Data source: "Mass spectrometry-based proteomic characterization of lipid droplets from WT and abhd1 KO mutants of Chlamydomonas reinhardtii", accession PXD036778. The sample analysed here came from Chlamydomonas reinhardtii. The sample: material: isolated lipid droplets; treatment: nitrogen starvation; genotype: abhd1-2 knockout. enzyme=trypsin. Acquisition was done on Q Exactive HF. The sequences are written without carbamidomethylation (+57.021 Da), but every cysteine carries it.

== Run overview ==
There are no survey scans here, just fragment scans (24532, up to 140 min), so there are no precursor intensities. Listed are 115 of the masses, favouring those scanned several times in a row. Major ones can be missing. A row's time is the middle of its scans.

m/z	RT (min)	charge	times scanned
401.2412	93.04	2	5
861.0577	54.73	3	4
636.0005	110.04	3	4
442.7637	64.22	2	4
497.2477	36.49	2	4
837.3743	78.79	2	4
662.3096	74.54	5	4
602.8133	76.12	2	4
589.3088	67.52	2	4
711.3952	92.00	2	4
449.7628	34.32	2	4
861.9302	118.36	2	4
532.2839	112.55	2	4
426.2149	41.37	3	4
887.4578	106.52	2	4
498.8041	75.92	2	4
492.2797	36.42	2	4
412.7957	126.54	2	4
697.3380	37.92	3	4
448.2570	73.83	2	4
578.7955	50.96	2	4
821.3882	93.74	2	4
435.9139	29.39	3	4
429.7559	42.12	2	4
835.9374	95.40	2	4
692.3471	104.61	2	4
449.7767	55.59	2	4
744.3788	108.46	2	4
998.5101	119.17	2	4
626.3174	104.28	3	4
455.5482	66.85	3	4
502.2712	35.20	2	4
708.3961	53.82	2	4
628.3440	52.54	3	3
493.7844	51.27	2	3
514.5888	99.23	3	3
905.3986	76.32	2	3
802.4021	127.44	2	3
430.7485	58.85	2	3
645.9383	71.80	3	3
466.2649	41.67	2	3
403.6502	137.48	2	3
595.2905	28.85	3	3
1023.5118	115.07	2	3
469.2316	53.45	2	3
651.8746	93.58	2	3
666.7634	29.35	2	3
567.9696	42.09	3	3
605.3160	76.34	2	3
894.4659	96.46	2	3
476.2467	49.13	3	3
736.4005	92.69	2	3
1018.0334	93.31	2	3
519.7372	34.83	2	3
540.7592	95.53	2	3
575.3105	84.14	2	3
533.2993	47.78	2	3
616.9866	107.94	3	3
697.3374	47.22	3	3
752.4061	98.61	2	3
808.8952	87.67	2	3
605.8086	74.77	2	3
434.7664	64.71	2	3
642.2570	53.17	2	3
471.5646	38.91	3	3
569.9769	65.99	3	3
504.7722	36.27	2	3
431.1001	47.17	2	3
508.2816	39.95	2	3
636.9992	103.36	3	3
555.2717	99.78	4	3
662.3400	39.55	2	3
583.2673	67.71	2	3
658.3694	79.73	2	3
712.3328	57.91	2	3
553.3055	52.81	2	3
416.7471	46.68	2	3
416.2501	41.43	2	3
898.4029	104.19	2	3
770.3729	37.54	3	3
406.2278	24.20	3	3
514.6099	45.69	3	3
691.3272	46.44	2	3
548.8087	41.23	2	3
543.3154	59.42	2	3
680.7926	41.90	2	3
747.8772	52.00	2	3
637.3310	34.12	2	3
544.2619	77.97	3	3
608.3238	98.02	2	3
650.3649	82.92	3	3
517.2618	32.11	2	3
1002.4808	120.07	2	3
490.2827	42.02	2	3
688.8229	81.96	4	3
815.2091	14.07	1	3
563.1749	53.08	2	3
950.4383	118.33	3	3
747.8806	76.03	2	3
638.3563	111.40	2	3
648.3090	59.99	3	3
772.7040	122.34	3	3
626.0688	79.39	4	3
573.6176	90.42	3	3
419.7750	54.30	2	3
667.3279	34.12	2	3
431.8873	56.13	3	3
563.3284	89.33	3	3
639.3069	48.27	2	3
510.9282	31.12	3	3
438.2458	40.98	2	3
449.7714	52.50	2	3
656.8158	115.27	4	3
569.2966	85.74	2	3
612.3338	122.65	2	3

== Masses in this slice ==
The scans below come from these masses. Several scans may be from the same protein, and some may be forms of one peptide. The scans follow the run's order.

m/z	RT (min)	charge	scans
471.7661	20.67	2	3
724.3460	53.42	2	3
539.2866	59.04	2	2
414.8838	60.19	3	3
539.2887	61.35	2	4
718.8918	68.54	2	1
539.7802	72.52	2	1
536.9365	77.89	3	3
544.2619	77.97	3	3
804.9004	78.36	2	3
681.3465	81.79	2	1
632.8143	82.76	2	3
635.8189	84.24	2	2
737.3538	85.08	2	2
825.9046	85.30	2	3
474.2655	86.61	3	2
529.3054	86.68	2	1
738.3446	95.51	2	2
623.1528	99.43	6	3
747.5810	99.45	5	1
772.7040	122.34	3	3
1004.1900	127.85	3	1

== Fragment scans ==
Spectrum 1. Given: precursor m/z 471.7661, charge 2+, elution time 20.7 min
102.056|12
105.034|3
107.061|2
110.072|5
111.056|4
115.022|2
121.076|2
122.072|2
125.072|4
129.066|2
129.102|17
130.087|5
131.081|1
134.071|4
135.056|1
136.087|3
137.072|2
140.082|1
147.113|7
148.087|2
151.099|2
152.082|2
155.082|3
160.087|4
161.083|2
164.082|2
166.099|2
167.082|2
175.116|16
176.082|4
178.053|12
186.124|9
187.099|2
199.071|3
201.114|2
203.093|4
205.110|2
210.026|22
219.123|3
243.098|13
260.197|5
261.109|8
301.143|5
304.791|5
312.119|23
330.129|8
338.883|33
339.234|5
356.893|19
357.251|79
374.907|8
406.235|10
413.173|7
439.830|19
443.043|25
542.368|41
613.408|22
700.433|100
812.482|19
Likeliest peptide: [Acetyl]-AESAGKPLK (99%)
From: Uncharacterized protein (CHLRE_09g405500v5, A0A2K3DF70)
Assigned peaks: 700.433 (y7); 357.251 (y3); 542.368 (y5); 312.119 (b3-18); 613.408 (y6); 129.102 (y1-18); 243.098 (b2); 102.056 (imm. E); 406.235 (y8-18(2+)); 186.124 (int(GK)); 330.129 (b3); 147.113 (y1); 260.197 (y2); 130.087 (y1-17); 129.066 (int(AG))

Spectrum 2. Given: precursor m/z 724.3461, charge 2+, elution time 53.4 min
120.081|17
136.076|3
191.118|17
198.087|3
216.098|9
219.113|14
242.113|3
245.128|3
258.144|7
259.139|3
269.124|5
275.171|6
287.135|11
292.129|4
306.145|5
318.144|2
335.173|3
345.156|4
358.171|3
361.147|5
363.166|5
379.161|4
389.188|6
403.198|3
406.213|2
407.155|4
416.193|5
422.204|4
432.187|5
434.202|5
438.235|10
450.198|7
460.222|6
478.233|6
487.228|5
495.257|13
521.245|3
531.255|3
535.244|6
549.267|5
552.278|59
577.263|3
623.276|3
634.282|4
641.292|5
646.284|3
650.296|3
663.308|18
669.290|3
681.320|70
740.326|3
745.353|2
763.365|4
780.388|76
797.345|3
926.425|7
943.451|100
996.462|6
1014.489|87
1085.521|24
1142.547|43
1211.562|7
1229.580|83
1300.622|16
Likeliest peptide: FASGAAYVEGGYQK (99%)
From: Uncharacterized protein (CHLRE_09g405500v5, A0A2K3DF70)
Assigned peaks: 943.451 (y8); 1014.489 (y9); 1229.580 (y12); 780.388 (y7); 681.320 (y6); 552.278 (y5); 1142.547 (y11); 1085.521 (y10); 663.308 (y6-18); 120.081 (imm. F); 191.118 (a2); 1300.622 (y13); 219.113 (b2); 495.257 (y4); 287.135 (int(ASGA)); 438.235 (y3); 216.098 (int(ASG)); 926.425 (y8-17); 1211.562 (y12-18); 258.144 (y2-17); 275.171 (y2); 478.233 (y4-17); 487.228 (b6-18); 416.193 (b5-18); 306.145 (b3); 363.166 (b4); 434.202 (b5); 292.129 (int(YQ)); 763.365 (y7-17); 407.155 (int(EGGY)); 345.156 (b4-18); 136.076 (imm. Y); 198.087 (int(ASG-18)); 335.173 (a4); 650.296 (b7-18)

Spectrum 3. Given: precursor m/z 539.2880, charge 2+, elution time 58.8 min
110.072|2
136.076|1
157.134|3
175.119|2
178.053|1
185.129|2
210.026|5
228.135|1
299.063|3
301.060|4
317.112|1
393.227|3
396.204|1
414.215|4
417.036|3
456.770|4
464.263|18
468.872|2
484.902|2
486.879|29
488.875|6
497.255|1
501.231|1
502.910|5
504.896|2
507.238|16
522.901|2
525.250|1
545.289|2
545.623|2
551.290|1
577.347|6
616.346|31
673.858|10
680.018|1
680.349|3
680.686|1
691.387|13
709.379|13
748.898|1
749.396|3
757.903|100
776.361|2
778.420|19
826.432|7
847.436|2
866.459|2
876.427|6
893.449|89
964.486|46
Likeliest peptide: LADSNIAAFR (99%)
From: Uncharacterized protein (CHLRE_09g405500v5, A0A2K3DF70)
Assigned peaks: 893.449 (y8); 964.486 (y9); 778.420 (y7); 464.263 (y4); 691.387 (y6); 577.347 (y5); 876.427 (y8-17); 157.134 (a2); 393.227 (y3); 185.129 (b2); 175.119 (y1); 228.135 (int(NI)); 317.112 (int(DSN)); 501.231 (b5)

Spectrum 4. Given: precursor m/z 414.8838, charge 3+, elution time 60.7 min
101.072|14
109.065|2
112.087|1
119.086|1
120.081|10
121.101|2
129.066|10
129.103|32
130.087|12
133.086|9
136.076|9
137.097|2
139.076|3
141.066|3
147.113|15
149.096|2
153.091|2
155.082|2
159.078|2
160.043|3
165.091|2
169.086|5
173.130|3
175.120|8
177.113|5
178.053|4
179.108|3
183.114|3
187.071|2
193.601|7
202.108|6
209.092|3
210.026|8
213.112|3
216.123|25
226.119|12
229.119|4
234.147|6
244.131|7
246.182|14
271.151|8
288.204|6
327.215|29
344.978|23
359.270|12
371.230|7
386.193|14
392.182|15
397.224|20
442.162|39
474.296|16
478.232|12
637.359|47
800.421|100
Likeliest peptide: GAADKYYDLVK (99%)
From: Uncharacterized protein (CHLRE_09g405500v5, A0A2K3DF70)
Assigned peaks: 800.421 (y6); 637.359 (y5); 442.162 (int(YYD)); 129.103 (y1-18); 474.296 (y4); 392.182 (int(YDL)); 147.113 (y1); 246.182 (y2); 101.072 (a2); 478.232 (int(ADKY)); 130.087 (y1-17); 359.270 (y3); 129.066 (b2); 136.076 (imm. Y); 244.131 (int(DK)); 229.119 (int(DL)); 213.112 (b5-18(2+)); 159.078 (int(AD-28)); 187.071 (int(AD))

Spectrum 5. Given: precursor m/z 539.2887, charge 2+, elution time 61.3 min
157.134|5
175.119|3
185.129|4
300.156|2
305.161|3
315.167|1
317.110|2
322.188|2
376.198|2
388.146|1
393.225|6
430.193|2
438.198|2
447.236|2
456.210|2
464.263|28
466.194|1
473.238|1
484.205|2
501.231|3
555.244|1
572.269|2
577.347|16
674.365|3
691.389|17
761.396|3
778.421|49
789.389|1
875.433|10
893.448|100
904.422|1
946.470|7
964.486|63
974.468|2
The same precursor as scan 3, but 3 min later. Recurring here: scan 3's y1, y3, y4, y5, y6, y7, y8 and y9.
Likeliest peptide: LADSNIAAFR (99%)
From: Uncharacterized protein (CHLRE_09g405500v5, A0A2K3DF70)
Assigned peaks: 893.448 (y8); 964.486 (y9); 778.421 (y7); 464.263 (y4); 691.389 (y6); 577.347 (y5); 875.433 (y8-18); 946.470 (y9-18); 393.225 (y3); 157.134 (a2); 185.129 (b2); 501.231 (b5); 761.396 (y7-17); 305.161 (y2-17); 674.365 (y6-17); 175.119 (y1); 484.205 (b5-17); 300.156 (b3); 322.188 (y2); 317.110 (int(DSN)); 430.193 (int(DSNI)); 376.198 (y3-17); 473.238 (a5); 388.146 (int(ADSN)); 315.167 (int(SNI))

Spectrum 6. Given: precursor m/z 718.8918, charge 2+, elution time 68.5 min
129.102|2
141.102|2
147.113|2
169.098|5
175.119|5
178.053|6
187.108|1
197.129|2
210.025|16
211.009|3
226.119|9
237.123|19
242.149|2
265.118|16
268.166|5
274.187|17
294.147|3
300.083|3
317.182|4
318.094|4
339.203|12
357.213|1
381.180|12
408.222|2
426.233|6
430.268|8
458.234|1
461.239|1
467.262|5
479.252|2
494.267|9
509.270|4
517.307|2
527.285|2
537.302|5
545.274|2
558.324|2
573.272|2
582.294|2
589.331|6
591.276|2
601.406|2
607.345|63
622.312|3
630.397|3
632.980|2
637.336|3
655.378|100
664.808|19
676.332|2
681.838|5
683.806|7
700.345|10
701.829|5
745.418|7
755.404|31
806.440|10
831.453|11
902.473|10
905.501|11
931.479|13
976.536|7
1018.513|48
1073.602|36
Likeliest peptide: TYVPAVAQP[Oxidation]YIAK (70%); else something else (30%)
From: Uncharacterized protein (CHLRE_09g405500v5, A0A2K3DF70), if the peptide is right
Assigned peaks: 607.345 (y5); 1073.602 (y10); 237.123 (a2); 265.118 (b2); 339.203 (int(PAVA)); 905.501 (y8); 806.440 (y7); 976.536 (y9); 467.262 (int(PAVAQ)); 537.302 (y10(2+)); 268.166 (int(VPA)); 129.102 (y1-18); 242.149 (int(AVA)); 147.113 (y1); 461.239 (b4)

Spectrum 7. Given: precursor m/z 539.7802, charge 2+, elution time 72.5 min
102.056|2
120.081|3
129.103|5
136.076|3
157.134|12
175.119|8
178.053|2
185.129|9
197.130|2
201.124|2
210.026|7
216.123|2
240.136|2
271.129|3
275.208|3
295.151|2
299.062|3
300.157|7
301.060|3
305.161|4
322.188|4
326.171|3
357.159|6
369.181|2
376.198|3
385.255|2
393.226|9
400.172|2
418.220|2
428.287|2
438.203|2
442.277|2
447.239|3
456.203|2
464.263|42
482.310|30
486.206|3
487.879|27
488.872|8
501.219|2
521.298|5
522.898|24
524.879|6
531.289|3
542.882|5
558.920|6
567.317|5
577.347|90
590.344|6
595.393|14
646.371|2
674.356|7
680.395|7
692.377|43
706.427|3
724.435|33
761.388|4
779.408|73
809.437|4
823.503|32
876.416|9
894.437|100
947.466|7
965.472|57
Against scan 5, the neutral mass is about 0.98 Da heavier. Shared peaks include that scan's b2, b3, y1, y2, y3, y4 and y5. Moved by the same mass: scan 5's y6 to 692.377, y7 to 779.408, y8 to 894.437, y9 to 965.472.
Likeliest peptide: LADSN[Deamidated]IAAFR (99%)
From: Uncharacterized protein (CHLRE_09g405500v5, A0A2K3DF70)
Assigned peaks: 894.437 (y8); 577.347 (y5); 779.408 (y7); 965.472 (y9); 692.377 (y6); 464.263 (y4); 157.134 (a2); 185.129 (b2); 876.416 (y8-18); 393.226 (y3); 175.119 (y1); 947.466 (y9-18); 300.157 (b3); 322.188 (y2); 305.161 (y2-17); 120.081 (imm. F); 376.198 (y3-17); 447.239 (y4-17); 369.181 (b4-18)

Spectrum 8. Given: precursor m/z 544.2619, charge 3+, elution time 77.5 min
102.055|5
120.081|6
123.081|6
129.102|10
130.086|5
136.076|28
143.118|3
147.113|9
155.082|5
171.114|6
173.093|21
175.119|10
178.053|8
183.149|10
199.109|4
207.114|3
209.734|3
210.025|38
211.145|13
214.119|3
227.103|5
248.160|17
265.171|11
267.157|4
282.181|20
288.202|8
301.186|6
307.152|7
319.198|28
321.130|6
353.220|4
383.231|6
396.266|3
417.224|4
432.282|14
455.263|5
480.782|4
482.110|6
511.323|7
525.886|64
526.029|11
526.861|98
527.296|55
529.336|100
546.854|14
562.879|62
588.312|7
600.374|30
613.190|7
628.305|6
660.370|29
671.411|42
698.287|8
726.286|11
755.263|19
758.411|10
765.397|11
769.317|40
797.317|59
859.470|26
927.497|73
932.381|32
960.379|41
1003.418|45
Likeliest peptide: AEETCLAYAAPLATK with a sodium ion in place of a proton (+21.982 Da); the site is not settled (90%)
From: Uncharacterized protein (CHLRE_09g405500v5, A0A2K3DF70)
Assigned peaks: 529.336 (y5); 797.317 (b7); 671.411 (y7); 960.379 (b8); 769.317 (a7); 932.381 (a8); 600.374 (y6); 136.076 (imm. Y); 319.198 (y3); 282.181 (int(APL)); 248.160 (y2); 432.282 (y4); 265.171 (y5(2+)); 129.102 (y1-18); 147.113 (y1); 613.190 (b5); 511.323 (y5-18); 301.186 (y3-18); 383.231 (int(PLAT)); 102.055 (imm. E); 130.086 (y1-17); 353.220 (int(AAPL))

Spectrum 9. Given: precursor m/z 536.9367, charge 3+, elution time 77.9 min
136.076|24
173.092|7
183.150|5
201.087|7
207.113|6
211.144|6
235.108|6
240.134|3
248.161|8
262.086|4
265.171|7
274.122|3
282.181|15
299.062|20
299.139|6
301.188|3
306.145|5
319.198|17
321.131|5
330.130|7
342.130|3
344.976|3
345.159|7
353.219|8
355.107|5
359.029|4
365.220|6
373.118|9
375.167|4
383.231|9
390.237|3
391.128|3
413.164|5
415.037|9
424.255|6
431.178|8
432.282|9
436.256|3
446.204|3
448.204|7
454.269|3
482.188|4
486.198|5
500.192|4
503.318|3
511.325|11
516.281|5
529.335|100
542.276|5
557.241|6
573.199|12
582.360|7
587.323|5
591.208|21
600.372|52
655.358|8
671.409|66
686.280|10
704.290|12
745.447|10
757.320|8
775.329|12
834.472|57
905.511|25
Against scan 8, the neutral mass is about 21.98 Da lighter. Recurring here: that scan's y2, y3, y4, y5, y5(2+), y6 and y7. Moved by the same mass: that scan's b5 to 591.208, b7 to 775.329.
Likeliest peptide: AEETCLAYAAPLATK (99%)
From: Uncharacterized protein (CHLRE_09g405500v5, A0A2K3DF70)
Assigned peaks: 529.335 (y5); 671.409 (y7); 834.472 (y8); 600.372 (y6); 905.511 (y9); 136.076 (imm. Y); 591.208 (b5); 319.198 (y3); 282.181 (int(APL)); 573.199 (b5-18); 775.329 (b7); 704.290 (b6); 511.325 (y5-18); 686.280 (b6-18); 383.231 (int(PLAT)); 373.118 (int(ETC-18)); 432.282 (y4); 757.320 (b7-18); 353.219 (int(AAPL)); 431.178 (b4); 248.161 (y2); 201.087 (b2); 265.171 (y5(2+)); 173.092 (a2); 582.360 (y6-18); 345.159 (int(CLA)); 330.130 (b3); 207.113 (int(AY-28)); 211.144 (int(PL)); 235.108 (int(AY)); 413.164 (b4-18); 306.145 (int(AYA)); 183.150 (int(PL-28)); 262.086 (int(TC)); 375.167 (int(TCL)); 301.188 (y3-18); 391.128 (int(ETC)); 446.204 (int(TCLA)); 274.122 (int(CL)); 240.134 (int(AAP))

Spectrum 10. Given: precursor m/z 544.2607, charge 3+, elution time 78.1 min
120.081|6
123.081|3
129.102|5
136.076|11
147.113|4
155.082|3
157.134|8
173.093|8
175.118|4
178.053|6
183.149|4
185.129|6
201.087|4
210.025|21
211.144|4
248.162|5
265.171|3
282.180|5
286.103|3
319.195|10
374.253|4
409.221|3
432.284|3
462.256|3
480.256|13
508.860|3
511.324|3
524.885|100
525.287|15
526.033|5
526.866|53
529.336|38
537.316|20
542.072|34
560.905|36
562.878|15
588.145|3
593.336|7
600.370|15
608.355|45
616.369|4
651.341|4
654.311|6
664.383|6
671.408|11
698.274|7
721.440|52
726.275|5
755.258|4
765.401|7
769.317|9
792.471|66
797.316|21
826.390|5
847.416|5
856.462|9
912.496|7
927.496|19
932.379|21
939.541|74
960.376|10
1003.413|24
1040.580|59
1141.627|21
Likeliest peptide: no confident match

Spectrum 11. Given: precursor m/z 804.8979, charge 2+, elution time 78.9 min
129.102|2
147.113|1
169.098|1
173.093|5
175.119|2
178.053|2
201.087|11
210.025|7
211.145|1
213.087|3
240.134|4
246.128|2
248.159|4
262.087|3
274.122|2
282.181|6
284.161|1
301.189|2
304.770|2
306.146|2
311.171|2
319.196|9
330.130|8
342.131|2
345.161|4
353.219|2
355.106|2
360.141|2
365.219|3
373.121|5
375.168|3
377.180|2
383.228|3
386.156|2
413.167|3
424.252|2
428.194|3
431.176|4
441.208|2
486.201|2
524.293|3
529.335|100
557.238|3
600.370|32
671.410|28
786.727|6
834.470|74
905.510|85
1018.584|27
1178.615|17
Same neutral mass as scan 9, in a different charge state. The peaks in common include that scan's b4, y2, y3, y5, y6, y7, y8 and y9.
Likeliest peptide: AEETCLAYAAPLATK (99%)
From: Uncharacterized protein (CHLRE_09g405500v5, A0A2K3DF70)
Assigned peaks: 529.335 (y5); 905.510 (y9); 834.470 (y8); 600.370 (y6); 671.410 (y7); 1018.584 (y10); 1178.615 (y11); 201.087 (b2); 319.196 (y3); 330.130 (b3); 282.181 (int(APL)); 173.093 (a2); 345.161 (int(CLA)); 248.159 (y2); 431.176 (b4); 240.134 (int(AAP)); 383.228 (int(PLAT)); 375.168 (int(TCL)); 262.087 (int(TC)); 413.167 (b4-18); 129.102 (y1-18); 274.122 (int(CL)); 306.146 (int(AYA)); 353.219 (int(AAPL)); 360.141 (int(EET)); 342.131 (int(EET-18)); 246.128 (int(CL-28)); 301.189 (y3-18); 377.180 (int(AYAA)); 169.098 (int(AP)); 147.113 (y1); 211.145 (int(PL))

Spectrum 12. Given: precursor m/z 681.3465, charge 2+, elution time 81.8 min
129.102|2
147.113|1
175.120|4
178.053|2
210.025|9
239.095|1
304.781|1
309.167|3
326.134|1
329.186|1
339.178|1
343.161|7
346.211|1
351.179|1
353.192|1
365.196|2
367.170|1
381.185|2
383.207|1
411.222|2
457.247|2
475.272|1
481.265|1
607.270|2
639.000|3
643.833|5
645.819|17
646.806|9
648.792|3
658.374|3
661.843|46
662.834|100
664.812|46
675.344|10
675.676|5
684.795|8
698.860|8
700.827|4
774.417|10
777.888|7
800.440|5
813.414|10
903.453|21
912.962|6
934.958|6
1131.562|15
Likeliest peptide: no reliable match

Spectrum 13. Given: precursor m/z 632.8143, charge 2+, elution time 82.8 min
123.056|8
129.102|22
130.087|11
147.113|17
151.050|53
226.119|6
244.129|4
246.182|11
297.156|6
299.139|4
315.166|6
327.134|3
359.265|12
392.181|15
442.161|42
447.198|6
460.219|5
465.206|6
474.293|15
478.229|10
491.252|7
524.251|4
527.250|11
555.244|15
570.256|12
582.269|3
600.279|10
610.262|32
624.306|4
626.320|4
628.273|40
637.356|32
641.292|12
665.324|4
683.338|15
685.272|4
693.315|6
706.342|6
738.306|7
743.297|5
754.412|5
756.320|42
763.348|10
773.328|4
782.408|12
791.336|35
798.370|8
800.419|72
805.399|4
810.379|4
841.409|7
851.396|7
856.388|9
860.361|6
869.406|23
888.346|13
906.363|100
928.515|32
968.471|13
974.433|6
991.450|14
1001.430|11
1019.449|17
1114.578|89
Likeliest peptide: none found

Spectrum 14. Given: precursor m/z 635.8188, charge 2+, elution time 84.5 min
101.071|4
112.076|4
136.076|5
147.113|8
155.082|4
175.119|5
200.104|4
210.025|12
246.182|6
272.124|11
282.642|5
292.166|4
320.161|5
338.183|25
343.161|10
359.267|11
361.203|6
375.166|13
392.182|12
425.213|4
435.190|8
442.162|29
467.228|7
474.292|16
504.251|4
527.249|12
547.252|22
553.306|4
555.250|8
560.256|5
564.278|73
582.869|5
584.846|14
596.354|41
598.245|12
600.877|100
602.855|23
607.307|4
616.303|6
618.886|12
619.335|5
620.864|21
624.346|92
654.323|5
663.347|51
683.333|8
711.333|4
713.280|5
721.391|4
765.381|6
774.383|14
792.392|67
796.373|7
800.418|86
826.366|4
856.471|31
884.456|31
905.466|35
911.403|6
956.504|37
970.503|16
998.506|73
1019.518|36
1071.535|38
Against scan 4, this peptide measures about 27.99 Da heavier. The peaks in common include scan 4's y1, y2, y3, y4 and y6.
Likeliest peptide: GAADK[Formyl]YYDLVK (90%)
From: Uncharacterized protein (CHLRE_09g405500v5, A0A2K3DF70)
Assigned peaks: 800.418 (y6); 1071.535 (y8); 956.504 (y7); 474.292 (y4); 359.267 (y3); 147.113 (y1); 246.182 (y2); 136.076 (imm. Y); 101.071 (a2); 607.307 (y10(2+)); 200.104 (b3)

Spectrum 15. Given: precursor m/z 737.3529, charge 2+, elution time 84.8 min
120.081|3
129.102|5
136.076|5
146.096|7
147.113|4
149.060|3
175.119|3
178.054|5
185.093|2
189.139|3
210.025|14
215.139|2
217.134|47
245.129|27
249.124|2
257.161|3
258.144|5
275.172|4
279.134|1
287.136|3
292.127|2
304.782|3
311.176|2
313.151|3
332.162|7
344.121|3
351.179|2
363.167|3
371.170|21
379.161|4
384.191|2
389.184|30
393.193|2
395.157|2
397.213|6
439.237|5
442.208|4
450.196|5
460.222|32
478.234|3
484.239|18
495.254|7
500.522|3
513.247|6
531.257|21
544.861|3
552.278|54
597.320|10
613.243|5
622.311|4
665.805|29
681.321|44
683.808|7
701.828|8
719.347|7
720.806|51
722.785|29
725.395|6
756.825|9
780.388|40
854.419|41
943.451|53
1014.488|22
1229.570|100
Against scan 2, this peptide measures about 26.01 Da heavier. The peaks in common include that scan's y2, y4, y5, y6, y7, y8, y9 and y12. Shifted by that mass: that scan's b2 to 245.129, b3 to 332.162, b4 to 389.184, b5 to 460.222.
Likeliest peptide: [Delta:H(2)C(2)]-FASGAAYVEGGYQK (85%); else something else (15%)
From: Uncharacterized protein (CHLRE_09g405500v5, A0A2K3DF70)
Assigned peaks: 1229.570 (y12); 552.278 (y5); 943.451 (y8); 217.134 (a2); 681.321 (y6); 780.388 (y7); 460.222 (b5); 389.184 (b4); 245.129 (b2); 1014.488 (y9); 531.257 (b6); 371.170 (b4-18); 332.162 (b3); 146.096 (a1); 495.254 (y4); 513.247 (b6-18); 258.144 (y2-17); 136.076 (imm. Y); 129.102 (y1-18); 442.208 (b5-18); 275.172 (y2); 147.113 (y1); 363.167 (int(GAAY)); 478.234 (y4-17); 287.136 (int(ASGA)); 120.081 (imm. F); 257.161 (y2-18); 292.127 (int(YQ))

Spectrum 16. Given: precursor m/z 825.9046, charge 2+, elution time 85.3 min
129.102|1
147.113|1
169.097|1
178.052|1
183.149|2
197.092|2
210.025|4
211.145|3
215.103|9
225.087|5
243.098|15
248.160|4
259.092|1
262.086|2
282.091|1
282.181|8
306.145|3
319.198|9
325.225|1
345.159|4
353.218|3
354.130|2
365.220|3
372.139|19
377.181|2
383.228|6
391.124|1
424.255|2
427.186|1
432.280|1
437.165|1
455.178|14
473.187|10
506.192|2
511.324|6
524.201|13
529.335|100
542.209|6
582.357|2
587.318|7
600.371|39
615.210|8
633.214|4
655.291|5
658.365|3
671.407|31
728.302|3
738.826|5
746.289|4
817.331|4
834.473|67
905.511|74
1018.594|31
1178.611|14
Compared with scan 9, this peptide measures about 42.01 Da heavier. Recurring here: scan 9's y2, y3, y4, y5, y6, y7, y8 and y9. Shifted by that mass: that scan's b2 to 243.098, b3 to 372.139, b4 to 473.187, b5 to 633.214, b7 to 817.331.
Likeliest peptide: [Acetyl]-AEETCLAYAAPLATK (85%); else something else (15%)
From: Uncharacterized protein (CHLRE_09g405500v5, A0A2K3DF70)
Assigned peaks: 529.335 (y5); 905.511 (y9); 834.473 (y8); 600.371 (y6); 671.407 (y7); 1018.594 (y10); 372.139 (b3); 243.098 (b2); 1178.611 (y11); 455.178 (b4-18); 473.187 (b4); 319.198 (y3); 215.103 (a2); 282.181 (int(APL)); 615.210 (b5-18); 511.324 (y5-18); 383.228 (int(PLAT)); 225.087 (b2-18); 248.160 (y2); 817.331 (b7); 633.214 (b5); 345.159 (int(CLA)); 306.145 (int(AYA)); 728.302 (b6-18); 353.218 (int(AAPL)); 211.145 (int(PL)); 582.357 (y6-18); 354.130 (b3-18); 377.181 (int(AYAA)); 183.149 (int(PL-28)); 262.086 (int(TC)); 432.280 (y4); 147.113 (y1); 129.102 (y1-18); 169.097 (int(AP)); 259.092 (int(EE))

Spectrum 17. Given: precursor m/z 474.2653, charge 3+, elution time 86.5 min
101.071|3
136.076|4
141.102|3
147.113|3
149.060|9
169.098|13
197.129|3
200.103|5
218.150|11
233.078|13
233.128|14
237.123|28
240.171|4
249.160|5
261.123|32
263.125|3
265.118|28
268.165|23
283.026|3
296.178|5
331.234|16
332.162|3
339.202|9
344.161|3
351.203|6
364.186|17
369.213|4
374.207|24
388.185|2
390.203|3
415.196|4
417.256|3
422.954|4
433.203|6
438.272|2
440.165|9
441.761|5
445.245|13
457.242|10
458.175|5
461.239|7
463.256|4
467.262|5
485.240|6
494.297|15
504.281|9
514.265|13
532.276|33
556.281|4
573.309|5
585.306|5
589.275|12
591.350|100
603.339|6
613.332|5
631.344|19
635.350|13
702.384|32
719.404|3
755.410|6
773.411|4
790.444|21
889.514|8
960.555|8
Likeliest peptide: TYVPAVAQPYIAK (99%)
From: Uncharacterized protein (CHLRE_09g405500v5, A0A2K3DF70)
Assigned peaks: 591.350 (y5); 532.276 (b5); 261.123 (int(PY)); 702.384 (b7); 237.123 (a2); 265.118 (b2); 374.207 (int(PYI)); 268.165 (int(VPA)); 790.444 (y7); 631.344 (b6); 364.186 (b3); 331.234 (y3); 494.297 (y4); 233.128 (int(PY-28)); 445.245 (int(PYIA)); 169.098 (int(PA)); 514.265 (b5-18); 218.150 (y2); 504.281 (a5); 339.202 (int(PAVA)); 960.555 (y9); 889.514 (y8); 461.239 (b4); 296.178 (y5(2+)); 200.103 (int(AQ)); 613.332 (b6-18); 467.262 (int(PAVAQ)); 136.076 (imm. Y); 147.113 (y1); 141.102 (int(PA-28)); 101.071 (imm. Q); 719.404 (y6); 197.129 (int(VP))

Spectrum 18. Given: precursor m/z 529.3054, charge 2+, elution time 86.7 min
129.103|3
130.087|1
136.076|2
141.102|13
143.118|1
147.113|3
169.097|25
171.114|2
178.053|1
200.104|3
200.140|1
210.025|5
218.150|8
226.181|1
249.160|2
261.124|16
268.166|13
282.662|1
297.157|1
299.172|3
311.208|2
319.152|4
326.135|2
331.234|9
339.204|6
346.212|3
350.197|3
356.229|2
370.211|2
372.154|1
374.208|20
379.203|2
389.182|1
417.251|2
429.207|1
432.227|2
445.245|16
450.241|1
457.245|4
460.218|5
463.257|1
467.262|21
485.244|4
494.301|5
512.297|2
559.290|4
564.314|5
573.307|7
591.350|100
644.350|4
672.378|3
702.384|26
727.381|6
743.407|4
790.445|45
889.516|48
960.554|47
Relative to scan 17, this peptide measures about 363.18 Da lighter. Shared peaks include that scan's y1, y2, y3, y4, y5, y7, y8 and y9. Moved by the same mass: scan 17's b5 to 169.097 (b2 here), b6 to 268.166 (b3 here), b7 to 339.204 (b4 here).
Likeliest peptide: PAVAQPYIAK (99%)
From: Uncharacterized protein (CHLRE_09g405500v5, A0A2K3DF70)
Assigned peaks: 591.350 (y5); 889.516 (y8); 960.554 (y9); 790.445 (y7); 702.384 (y6-17); 169.097 (b2); 467.262 (b5); 374.208 (int(PYI)); 445.245 (int(PYIA)); 261.124 (int(PY)); 268.166 (b3); 141.102 (a2); 331.234 (y3); 218.150 (y2); 727.381 (b7); 339.204 (b4); 460.218 (int(AQPY)); 494.301 (y4); 564.314 (b6); 200.104 (int(AQ)); 299.172 (int(VAQ)); 147.113 (y1); 129.103 (y1-18); 136.076 (imm. Y); 171.114 (int(AV)); 370.211 (int(AVAQ)); 311.208 (a4); 143.118 (int(AV-28)); 389.182 (int(QPY)); 130.087 (y1-17); 200.140 (y2-18); 297.157 (int(AQP))

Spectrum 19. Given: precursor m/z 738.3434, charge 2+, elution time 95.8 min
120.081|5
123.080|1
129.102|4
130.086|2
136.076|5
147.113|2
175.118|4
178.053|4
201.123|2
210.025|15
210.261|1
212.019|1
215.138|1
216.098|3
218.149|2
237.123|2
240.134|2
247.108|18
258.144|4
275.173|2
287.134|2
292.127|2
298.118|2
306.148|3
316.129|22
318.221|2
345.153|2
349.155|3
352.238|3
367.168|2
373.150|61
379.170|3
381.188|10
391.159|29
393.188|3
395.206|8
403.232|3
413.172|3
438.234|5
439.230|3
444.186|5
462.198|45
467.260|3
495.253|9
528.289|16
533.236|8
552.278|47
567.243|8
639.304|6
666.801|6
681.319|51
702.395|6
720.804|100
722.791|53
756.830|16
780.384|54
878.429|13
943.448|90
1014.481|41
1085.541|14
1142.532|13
Relative to scan 2, this peptide measures about 27.99 Da heavier. The peaks in common include scan 2's y4, y5, y6, y7, y8, y9, y10 and y11. Shifted by that mass: scan 2's b2 to 247.108, b4 to 391.159, b5 to 462.198.
Likeliest peptide: [Formyl]-FASGAAYVEGGYQK (90%)
From: Uncharacterized protein (CHLRE_09g405500v5, A0A2K3DF70)
Assigned peaks: 943.448 (y8); 373.150 (b4-18); 780.384 (y7); 681.319 (y6); 552.278 (y5); 462.198 (b5); 1014.481 (y9); 391.159 (b4); 316.129 (b3-18); 247.108 (b2); 1085.541 (y10); 1142.532 (y11); 495.253 (y4); 533.236 (b6); 438.234 (y3); 120.081 (imm. F); 444.186 (b5-18); 136.076 (imm. Y); 258.144 (y2-17); 129.102 (y1-18); 306.148 (a3); 216.098 (int(ASG)); 287.134 (int(ASGA)); 275.173 (y2); 292.127 (int(YQ)); 147.113 (y1); 130.086 (y1-17)

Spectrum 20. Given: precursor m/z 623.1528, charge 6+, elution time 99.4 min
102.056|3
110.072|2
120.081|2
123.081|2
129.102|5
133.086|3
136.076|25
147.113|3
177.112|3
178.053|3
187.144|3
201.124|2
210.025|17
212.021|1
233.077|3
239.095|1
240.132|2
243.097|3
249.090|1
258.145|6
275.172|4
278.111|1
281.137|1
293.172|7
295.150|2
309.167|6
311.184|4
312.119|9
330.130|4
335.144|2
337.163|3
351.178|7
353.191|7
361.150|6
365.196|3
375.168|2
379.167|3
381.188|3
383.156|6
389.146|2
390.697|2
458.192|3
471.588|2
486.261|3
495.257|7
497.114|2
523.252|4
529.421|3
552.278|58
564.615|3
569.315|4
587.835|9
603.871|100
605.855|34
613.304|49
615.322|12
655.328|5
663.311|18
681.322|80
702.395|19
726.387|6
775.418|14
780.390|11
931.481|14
Compared with scan 1, this peptide measures about 2791.36 Da heavier. Shared peaks include that scan's b2, b3 and y1.
Likeliest peptide: [Acetyl]-AESAGKPLKHLEFVHTYAHKFASGAAYVEGGYQK (90%)
From: Uncharacterized protein (CHLRE_09g405500v5, A0A2K3DF70)
Assigned peaks: 681.322 (y6); 552.278 (y5); 136.076 (imm. Y); 663.311 (y6-18); 775.418 (b14(2+)); 780.390 (y7); 312.119 (b3-18); 587.835 (b11(2+)); 495.257 (y4); 383.156 (b4-18); 258.145 (y2-17); 129.102 (y1-18); 330.130 (b3); 275.172 (y2); 243.097 (b2); 102.056 (imm. E); 458.192 (b5); 147.113 (y1); 120.081 (imm. F); 390.697 (y7(2+)); 110.072 (imm. H)

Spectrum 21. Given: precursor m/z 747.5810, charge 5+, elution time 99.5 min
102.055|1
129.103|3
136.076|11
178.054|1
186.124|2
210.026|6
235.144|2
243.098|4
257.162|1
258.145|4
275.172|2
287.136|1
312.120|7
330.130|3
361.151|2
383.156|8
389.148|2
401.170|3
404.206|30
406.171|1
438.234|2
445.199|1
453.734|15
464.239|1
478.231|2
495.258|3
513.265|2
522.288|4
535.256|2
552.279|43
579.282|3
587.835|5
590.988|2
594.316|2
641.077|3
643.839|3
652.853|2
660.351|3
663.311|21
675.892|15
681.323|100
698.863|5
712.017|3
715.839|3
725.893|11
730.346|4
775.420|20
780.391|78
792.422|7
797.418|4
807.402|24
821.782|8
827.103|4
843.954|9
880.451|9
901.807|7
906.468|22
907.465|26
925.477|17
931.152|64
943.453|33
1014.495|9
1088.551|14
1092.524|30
The same neutral mass as scan 20, at another charge and at about the same time. Recurring here: scan 20's b3, b11(2+), b14(2+), y2, y4, y5, y6 and y7.
Likeliest peptide: [Acetyl]-AESAGKPLKHLEFVHTYAHKFASGAAYVEGGYQK (90%)
From: Uncharacterized protein (CHLRE_09g405500v5, A0A2K3DF70)
Assigned peaks: 681.323 (y6); 780.391 (y7); 931.152 (b26(3+)); 552.279 (y5); 943.453 (y8); 907.465 (b25(3+)); 663.311 (y6-18); 775.420 (b14(2+)); 136.076 (imm. Y); 725.893 (b13(2+)); 843.954 (b15(2+)); 1014.495 (y9); 383.156 (b4-18); 312.120 (b3-18); 587.835 (b11(2+)); 243.098 (b2); 258.145 (y2-17); 522.288 (b10-18(2+)); 330.130 (b3); 715.839 (y14-17(2+)); 401.170 (b4); 495.258 (y4); 129.103 (y1-18); 643.839 (b12-17(2+)); 535.256 (y5-17); 275.172 (y2); 438.234 (y3); 186.124 (int(GK)); 478.231 (y4-17); 406.171 (int(GGYQ)); 257.162 (y2-18); 287.136 (int(ASGA)); 102.055 (imm. E)

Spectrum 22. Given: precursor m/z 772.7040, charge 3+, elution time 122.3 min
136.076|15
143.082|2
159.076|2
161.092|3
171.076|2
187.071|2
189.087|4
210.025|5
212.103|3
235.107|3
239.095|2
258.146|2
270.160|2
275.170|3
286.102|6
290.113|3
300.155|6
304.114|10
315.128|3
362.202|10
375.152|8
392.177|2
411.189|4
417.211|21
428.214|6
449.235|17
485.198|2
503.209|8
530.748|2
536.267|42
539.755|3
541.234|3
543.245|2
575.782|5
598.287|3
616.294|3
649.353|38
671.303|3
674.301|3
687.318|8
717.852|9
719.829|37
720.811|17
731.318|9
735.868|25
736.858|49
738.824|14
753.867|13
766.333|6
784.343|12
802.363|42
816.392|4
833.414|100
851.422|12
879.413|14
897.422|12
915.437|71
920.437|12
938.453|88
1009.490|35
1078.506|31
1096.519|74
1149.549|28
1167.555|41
Likeliest peptide: STDAQLDALYAASASW[Oxidation]LSSSQK (90%)
From: Uncharacterized protein (CHLRE_09g405500v5, A0A2K3DF70)
Assigned peaks: 833.414 (y7-18); 938.453 (y8); 1096.519 (y10); 915.437 (b9); 536.267 (y5); 802.363 (b8); 1167.555 (y11); 649.353 (y6); 1009.490 (y9); 1078.506 (b10); 1149.549 (b11); 417.211 (y7-18(2+)); 449.235 (y4); 136.076 (imm. Y); 784.343 (b8-18); 920.437 (y8-18); 851.422 (y7); 897.422 (b9-18); 362.202 (y3); 304.114 (b3); 731.318 (b7); 375.152 (b4); 503.209 (b5); 300.155 (int(LDA)); 428.214 (int(DAQL)); 286.102 (b3-18); 575.782 (y11-17(2+)); 189.087 (b2); 598.287 (b6-18); 235.107 (int(YA)); 315.128 (int(DAQ)); 616.294 (b6); 539.755 (y10-18(2+)); 290.113 (int(SW[Oxidation])); 275.170 (y2); 161.092 (a2); 159.076 (int(AS)); 258.146 (y2-17); 187.071 (int(DA)); 485.198 (b5-18); 143.082 (int(AA)); 171.076 (b2-18)

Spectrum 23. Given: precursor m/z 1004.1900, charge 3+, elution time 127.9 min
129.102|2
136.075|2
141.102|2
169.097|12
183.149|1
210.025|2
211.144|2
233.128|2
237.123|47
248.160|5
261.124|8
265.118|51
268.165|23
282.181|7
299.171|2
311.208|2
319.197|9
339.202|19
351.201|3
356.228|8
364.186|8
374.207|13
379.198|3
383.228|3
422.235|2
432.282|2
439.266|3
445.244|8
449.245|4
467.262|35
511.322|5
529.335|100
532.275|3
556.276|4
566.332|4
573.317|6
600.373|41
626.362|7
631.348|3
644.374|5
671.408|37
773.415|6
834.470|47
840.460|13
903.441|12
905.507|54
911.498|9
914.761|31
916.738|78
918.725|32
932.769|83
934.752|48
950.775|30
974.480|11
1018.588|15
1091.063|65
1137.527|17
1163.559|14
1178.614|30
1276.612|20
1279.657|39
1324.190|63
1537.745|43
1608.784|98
Relative to scan 9, this peptide measures about 1401.76 Da heavier. Recurring here: that scan's y2, y3, y4, y5, y6, y7, y8 and y9.
Likeliest peptide: TYVPAVAQPYIAKAEETCLAYAAPLATK (99%)
From: Uncharacterized protein (CHLRE_09g405500v5, A0A2K3DF70)
Assigned peaks: 529.335 (y5); 1608.784 (y15); 1091.063 (y20(2+)); 1324.190 (y25(2+)); 905.507 (y9); 265.118 (b2); 237.123 (a2); 834.470 (y8); 1537.745 (y14); 600.373 (y6); 1279.657 (y12); 671.408 (y7); 467.262 (int(PAVAQ)); 1178.614 (y11); 268.165 (int(VPA)); 339.202 (int(PAVA)); 1018.588 (y10); 374.207 (int(PYI)); 169.097 (int(PA)); 319.197 (y3); 261.124 (int(PY)); 364.186 (b3); 445.244 (int(PYIA)); 282.181 (int(APL)); 644.374 (int(PYIAKA)); 511.322 (y5-18); 248.160 (y2); 383.228 (int(PLAT)); 532.275 (b5); 631.348 (b6); 141.102 (int(PA-28)); 136.075 (imm. Y); 233.128 (int(PY-28)); 211.144 (int(PL)); 299.171 (int(VAQ)); 129.102 (y1-18); 432.282 (y4); 183.149 (int(PL-28))

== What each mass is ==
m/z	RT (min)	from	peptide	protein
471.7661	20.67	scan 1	[Acetyl]-AESAGKPLK	Uncharacterized protein (A0A2K3DF70)
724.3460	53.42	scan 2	FASGAAYVEGGYQK	Uncharacterized protein (A0A2K3DF70)
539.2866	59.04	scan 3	LADSNIAAFR	Uncharacterized protein (A0A2K3DF70)
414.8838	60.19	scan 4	GAADKYYDLVK	Uncharacterized protein (A0A2K3DF70)
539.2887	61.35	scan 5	LADSNIAAFR	Uncharacterized protein (A0A2K3DF70)
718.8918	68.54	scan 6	TYVPAVAQP[Oxidation]YIAK (uncertain)	Uncharacterized protein (A0A2K3DF70), if the peptide is right
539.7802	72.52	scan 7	LADSN[Deamidated]IAAFR	Uncharacterized protein (A0A2K3DF70)
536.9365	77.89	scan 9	AEETCLAYAAPLATK	Uncharacterized protein (A0A2K3DF70)
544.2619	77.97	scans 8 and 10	AEETCLAYAAPLATK, carrying a sodium ion in place of a proton (+21.982 Da) at an undetermined site	Uncharacterized protein (A0A2K3DF70)
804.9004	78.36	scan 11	AEETCLAYAAPLATK	Uncharacterized protein (A0A2K3DF70)
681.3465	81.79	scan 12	no label	-
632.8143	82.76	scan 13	no label	-
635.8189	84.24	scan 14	GAADK[Formyl]YYDLVK	Uncharacterized protein (A0A2K3DF70)
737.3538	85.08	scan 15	[Delta:H(2)C(2)]-FASGAAYVEGGYQK	Uncharacterized protein (A0A2K3DF70)
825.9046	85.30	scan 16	[Acetyl]-AEETCLAYAAPLATK	Uncharacterized protein (A0A2K3DF70)
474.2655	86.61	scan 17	TYVPAVAQPYIAK	Uncharacterized protein (A0A2K3DF70)
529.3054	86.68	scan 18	PAVAQPYIAK	Uncharacterized protein (A0A2K3DF70)
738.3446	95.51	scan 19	[Formyl]-FASGAAYVEGGYQK	Uncharacterized protein (A0A2K3DF70)
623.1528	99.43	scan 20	[Acetyl]-AESAGKPLKHLEFVHTYAHKFASGAAYVEGGYQK	Uncharacterized protein (A0A2K3DF70)
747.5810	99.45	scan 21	[Acetyl]-AESAGKPLKHLEFVHTYAHKFASGAAYVEGGYQK	Uncharacterized protein (A0A2K3DF70)
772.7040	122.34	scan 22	STDAQLDALYAASASW[Oxidation]LSSSQK	Uncharacterized protein (A0A2K3DF70)
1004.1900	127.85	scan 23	TYVPAVAQPYIAKAEETCLAYAAPLATK	Uncharacterized protein (A0A2K3DF70)

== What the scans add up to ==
- Scans 1, 2, 3, 4, 5, 7, 8, 9, 11, 14, 15, 16, 17, 18, 19, 20, 21, 22 and 23: 10 peptides of Uncharacterized protein (CHLRE_09g405500v5, A0A2K3DF70). These scans cover residues 2-35, 38-65 and 76-118 of its 255 residues. Scan 6 may belong here too.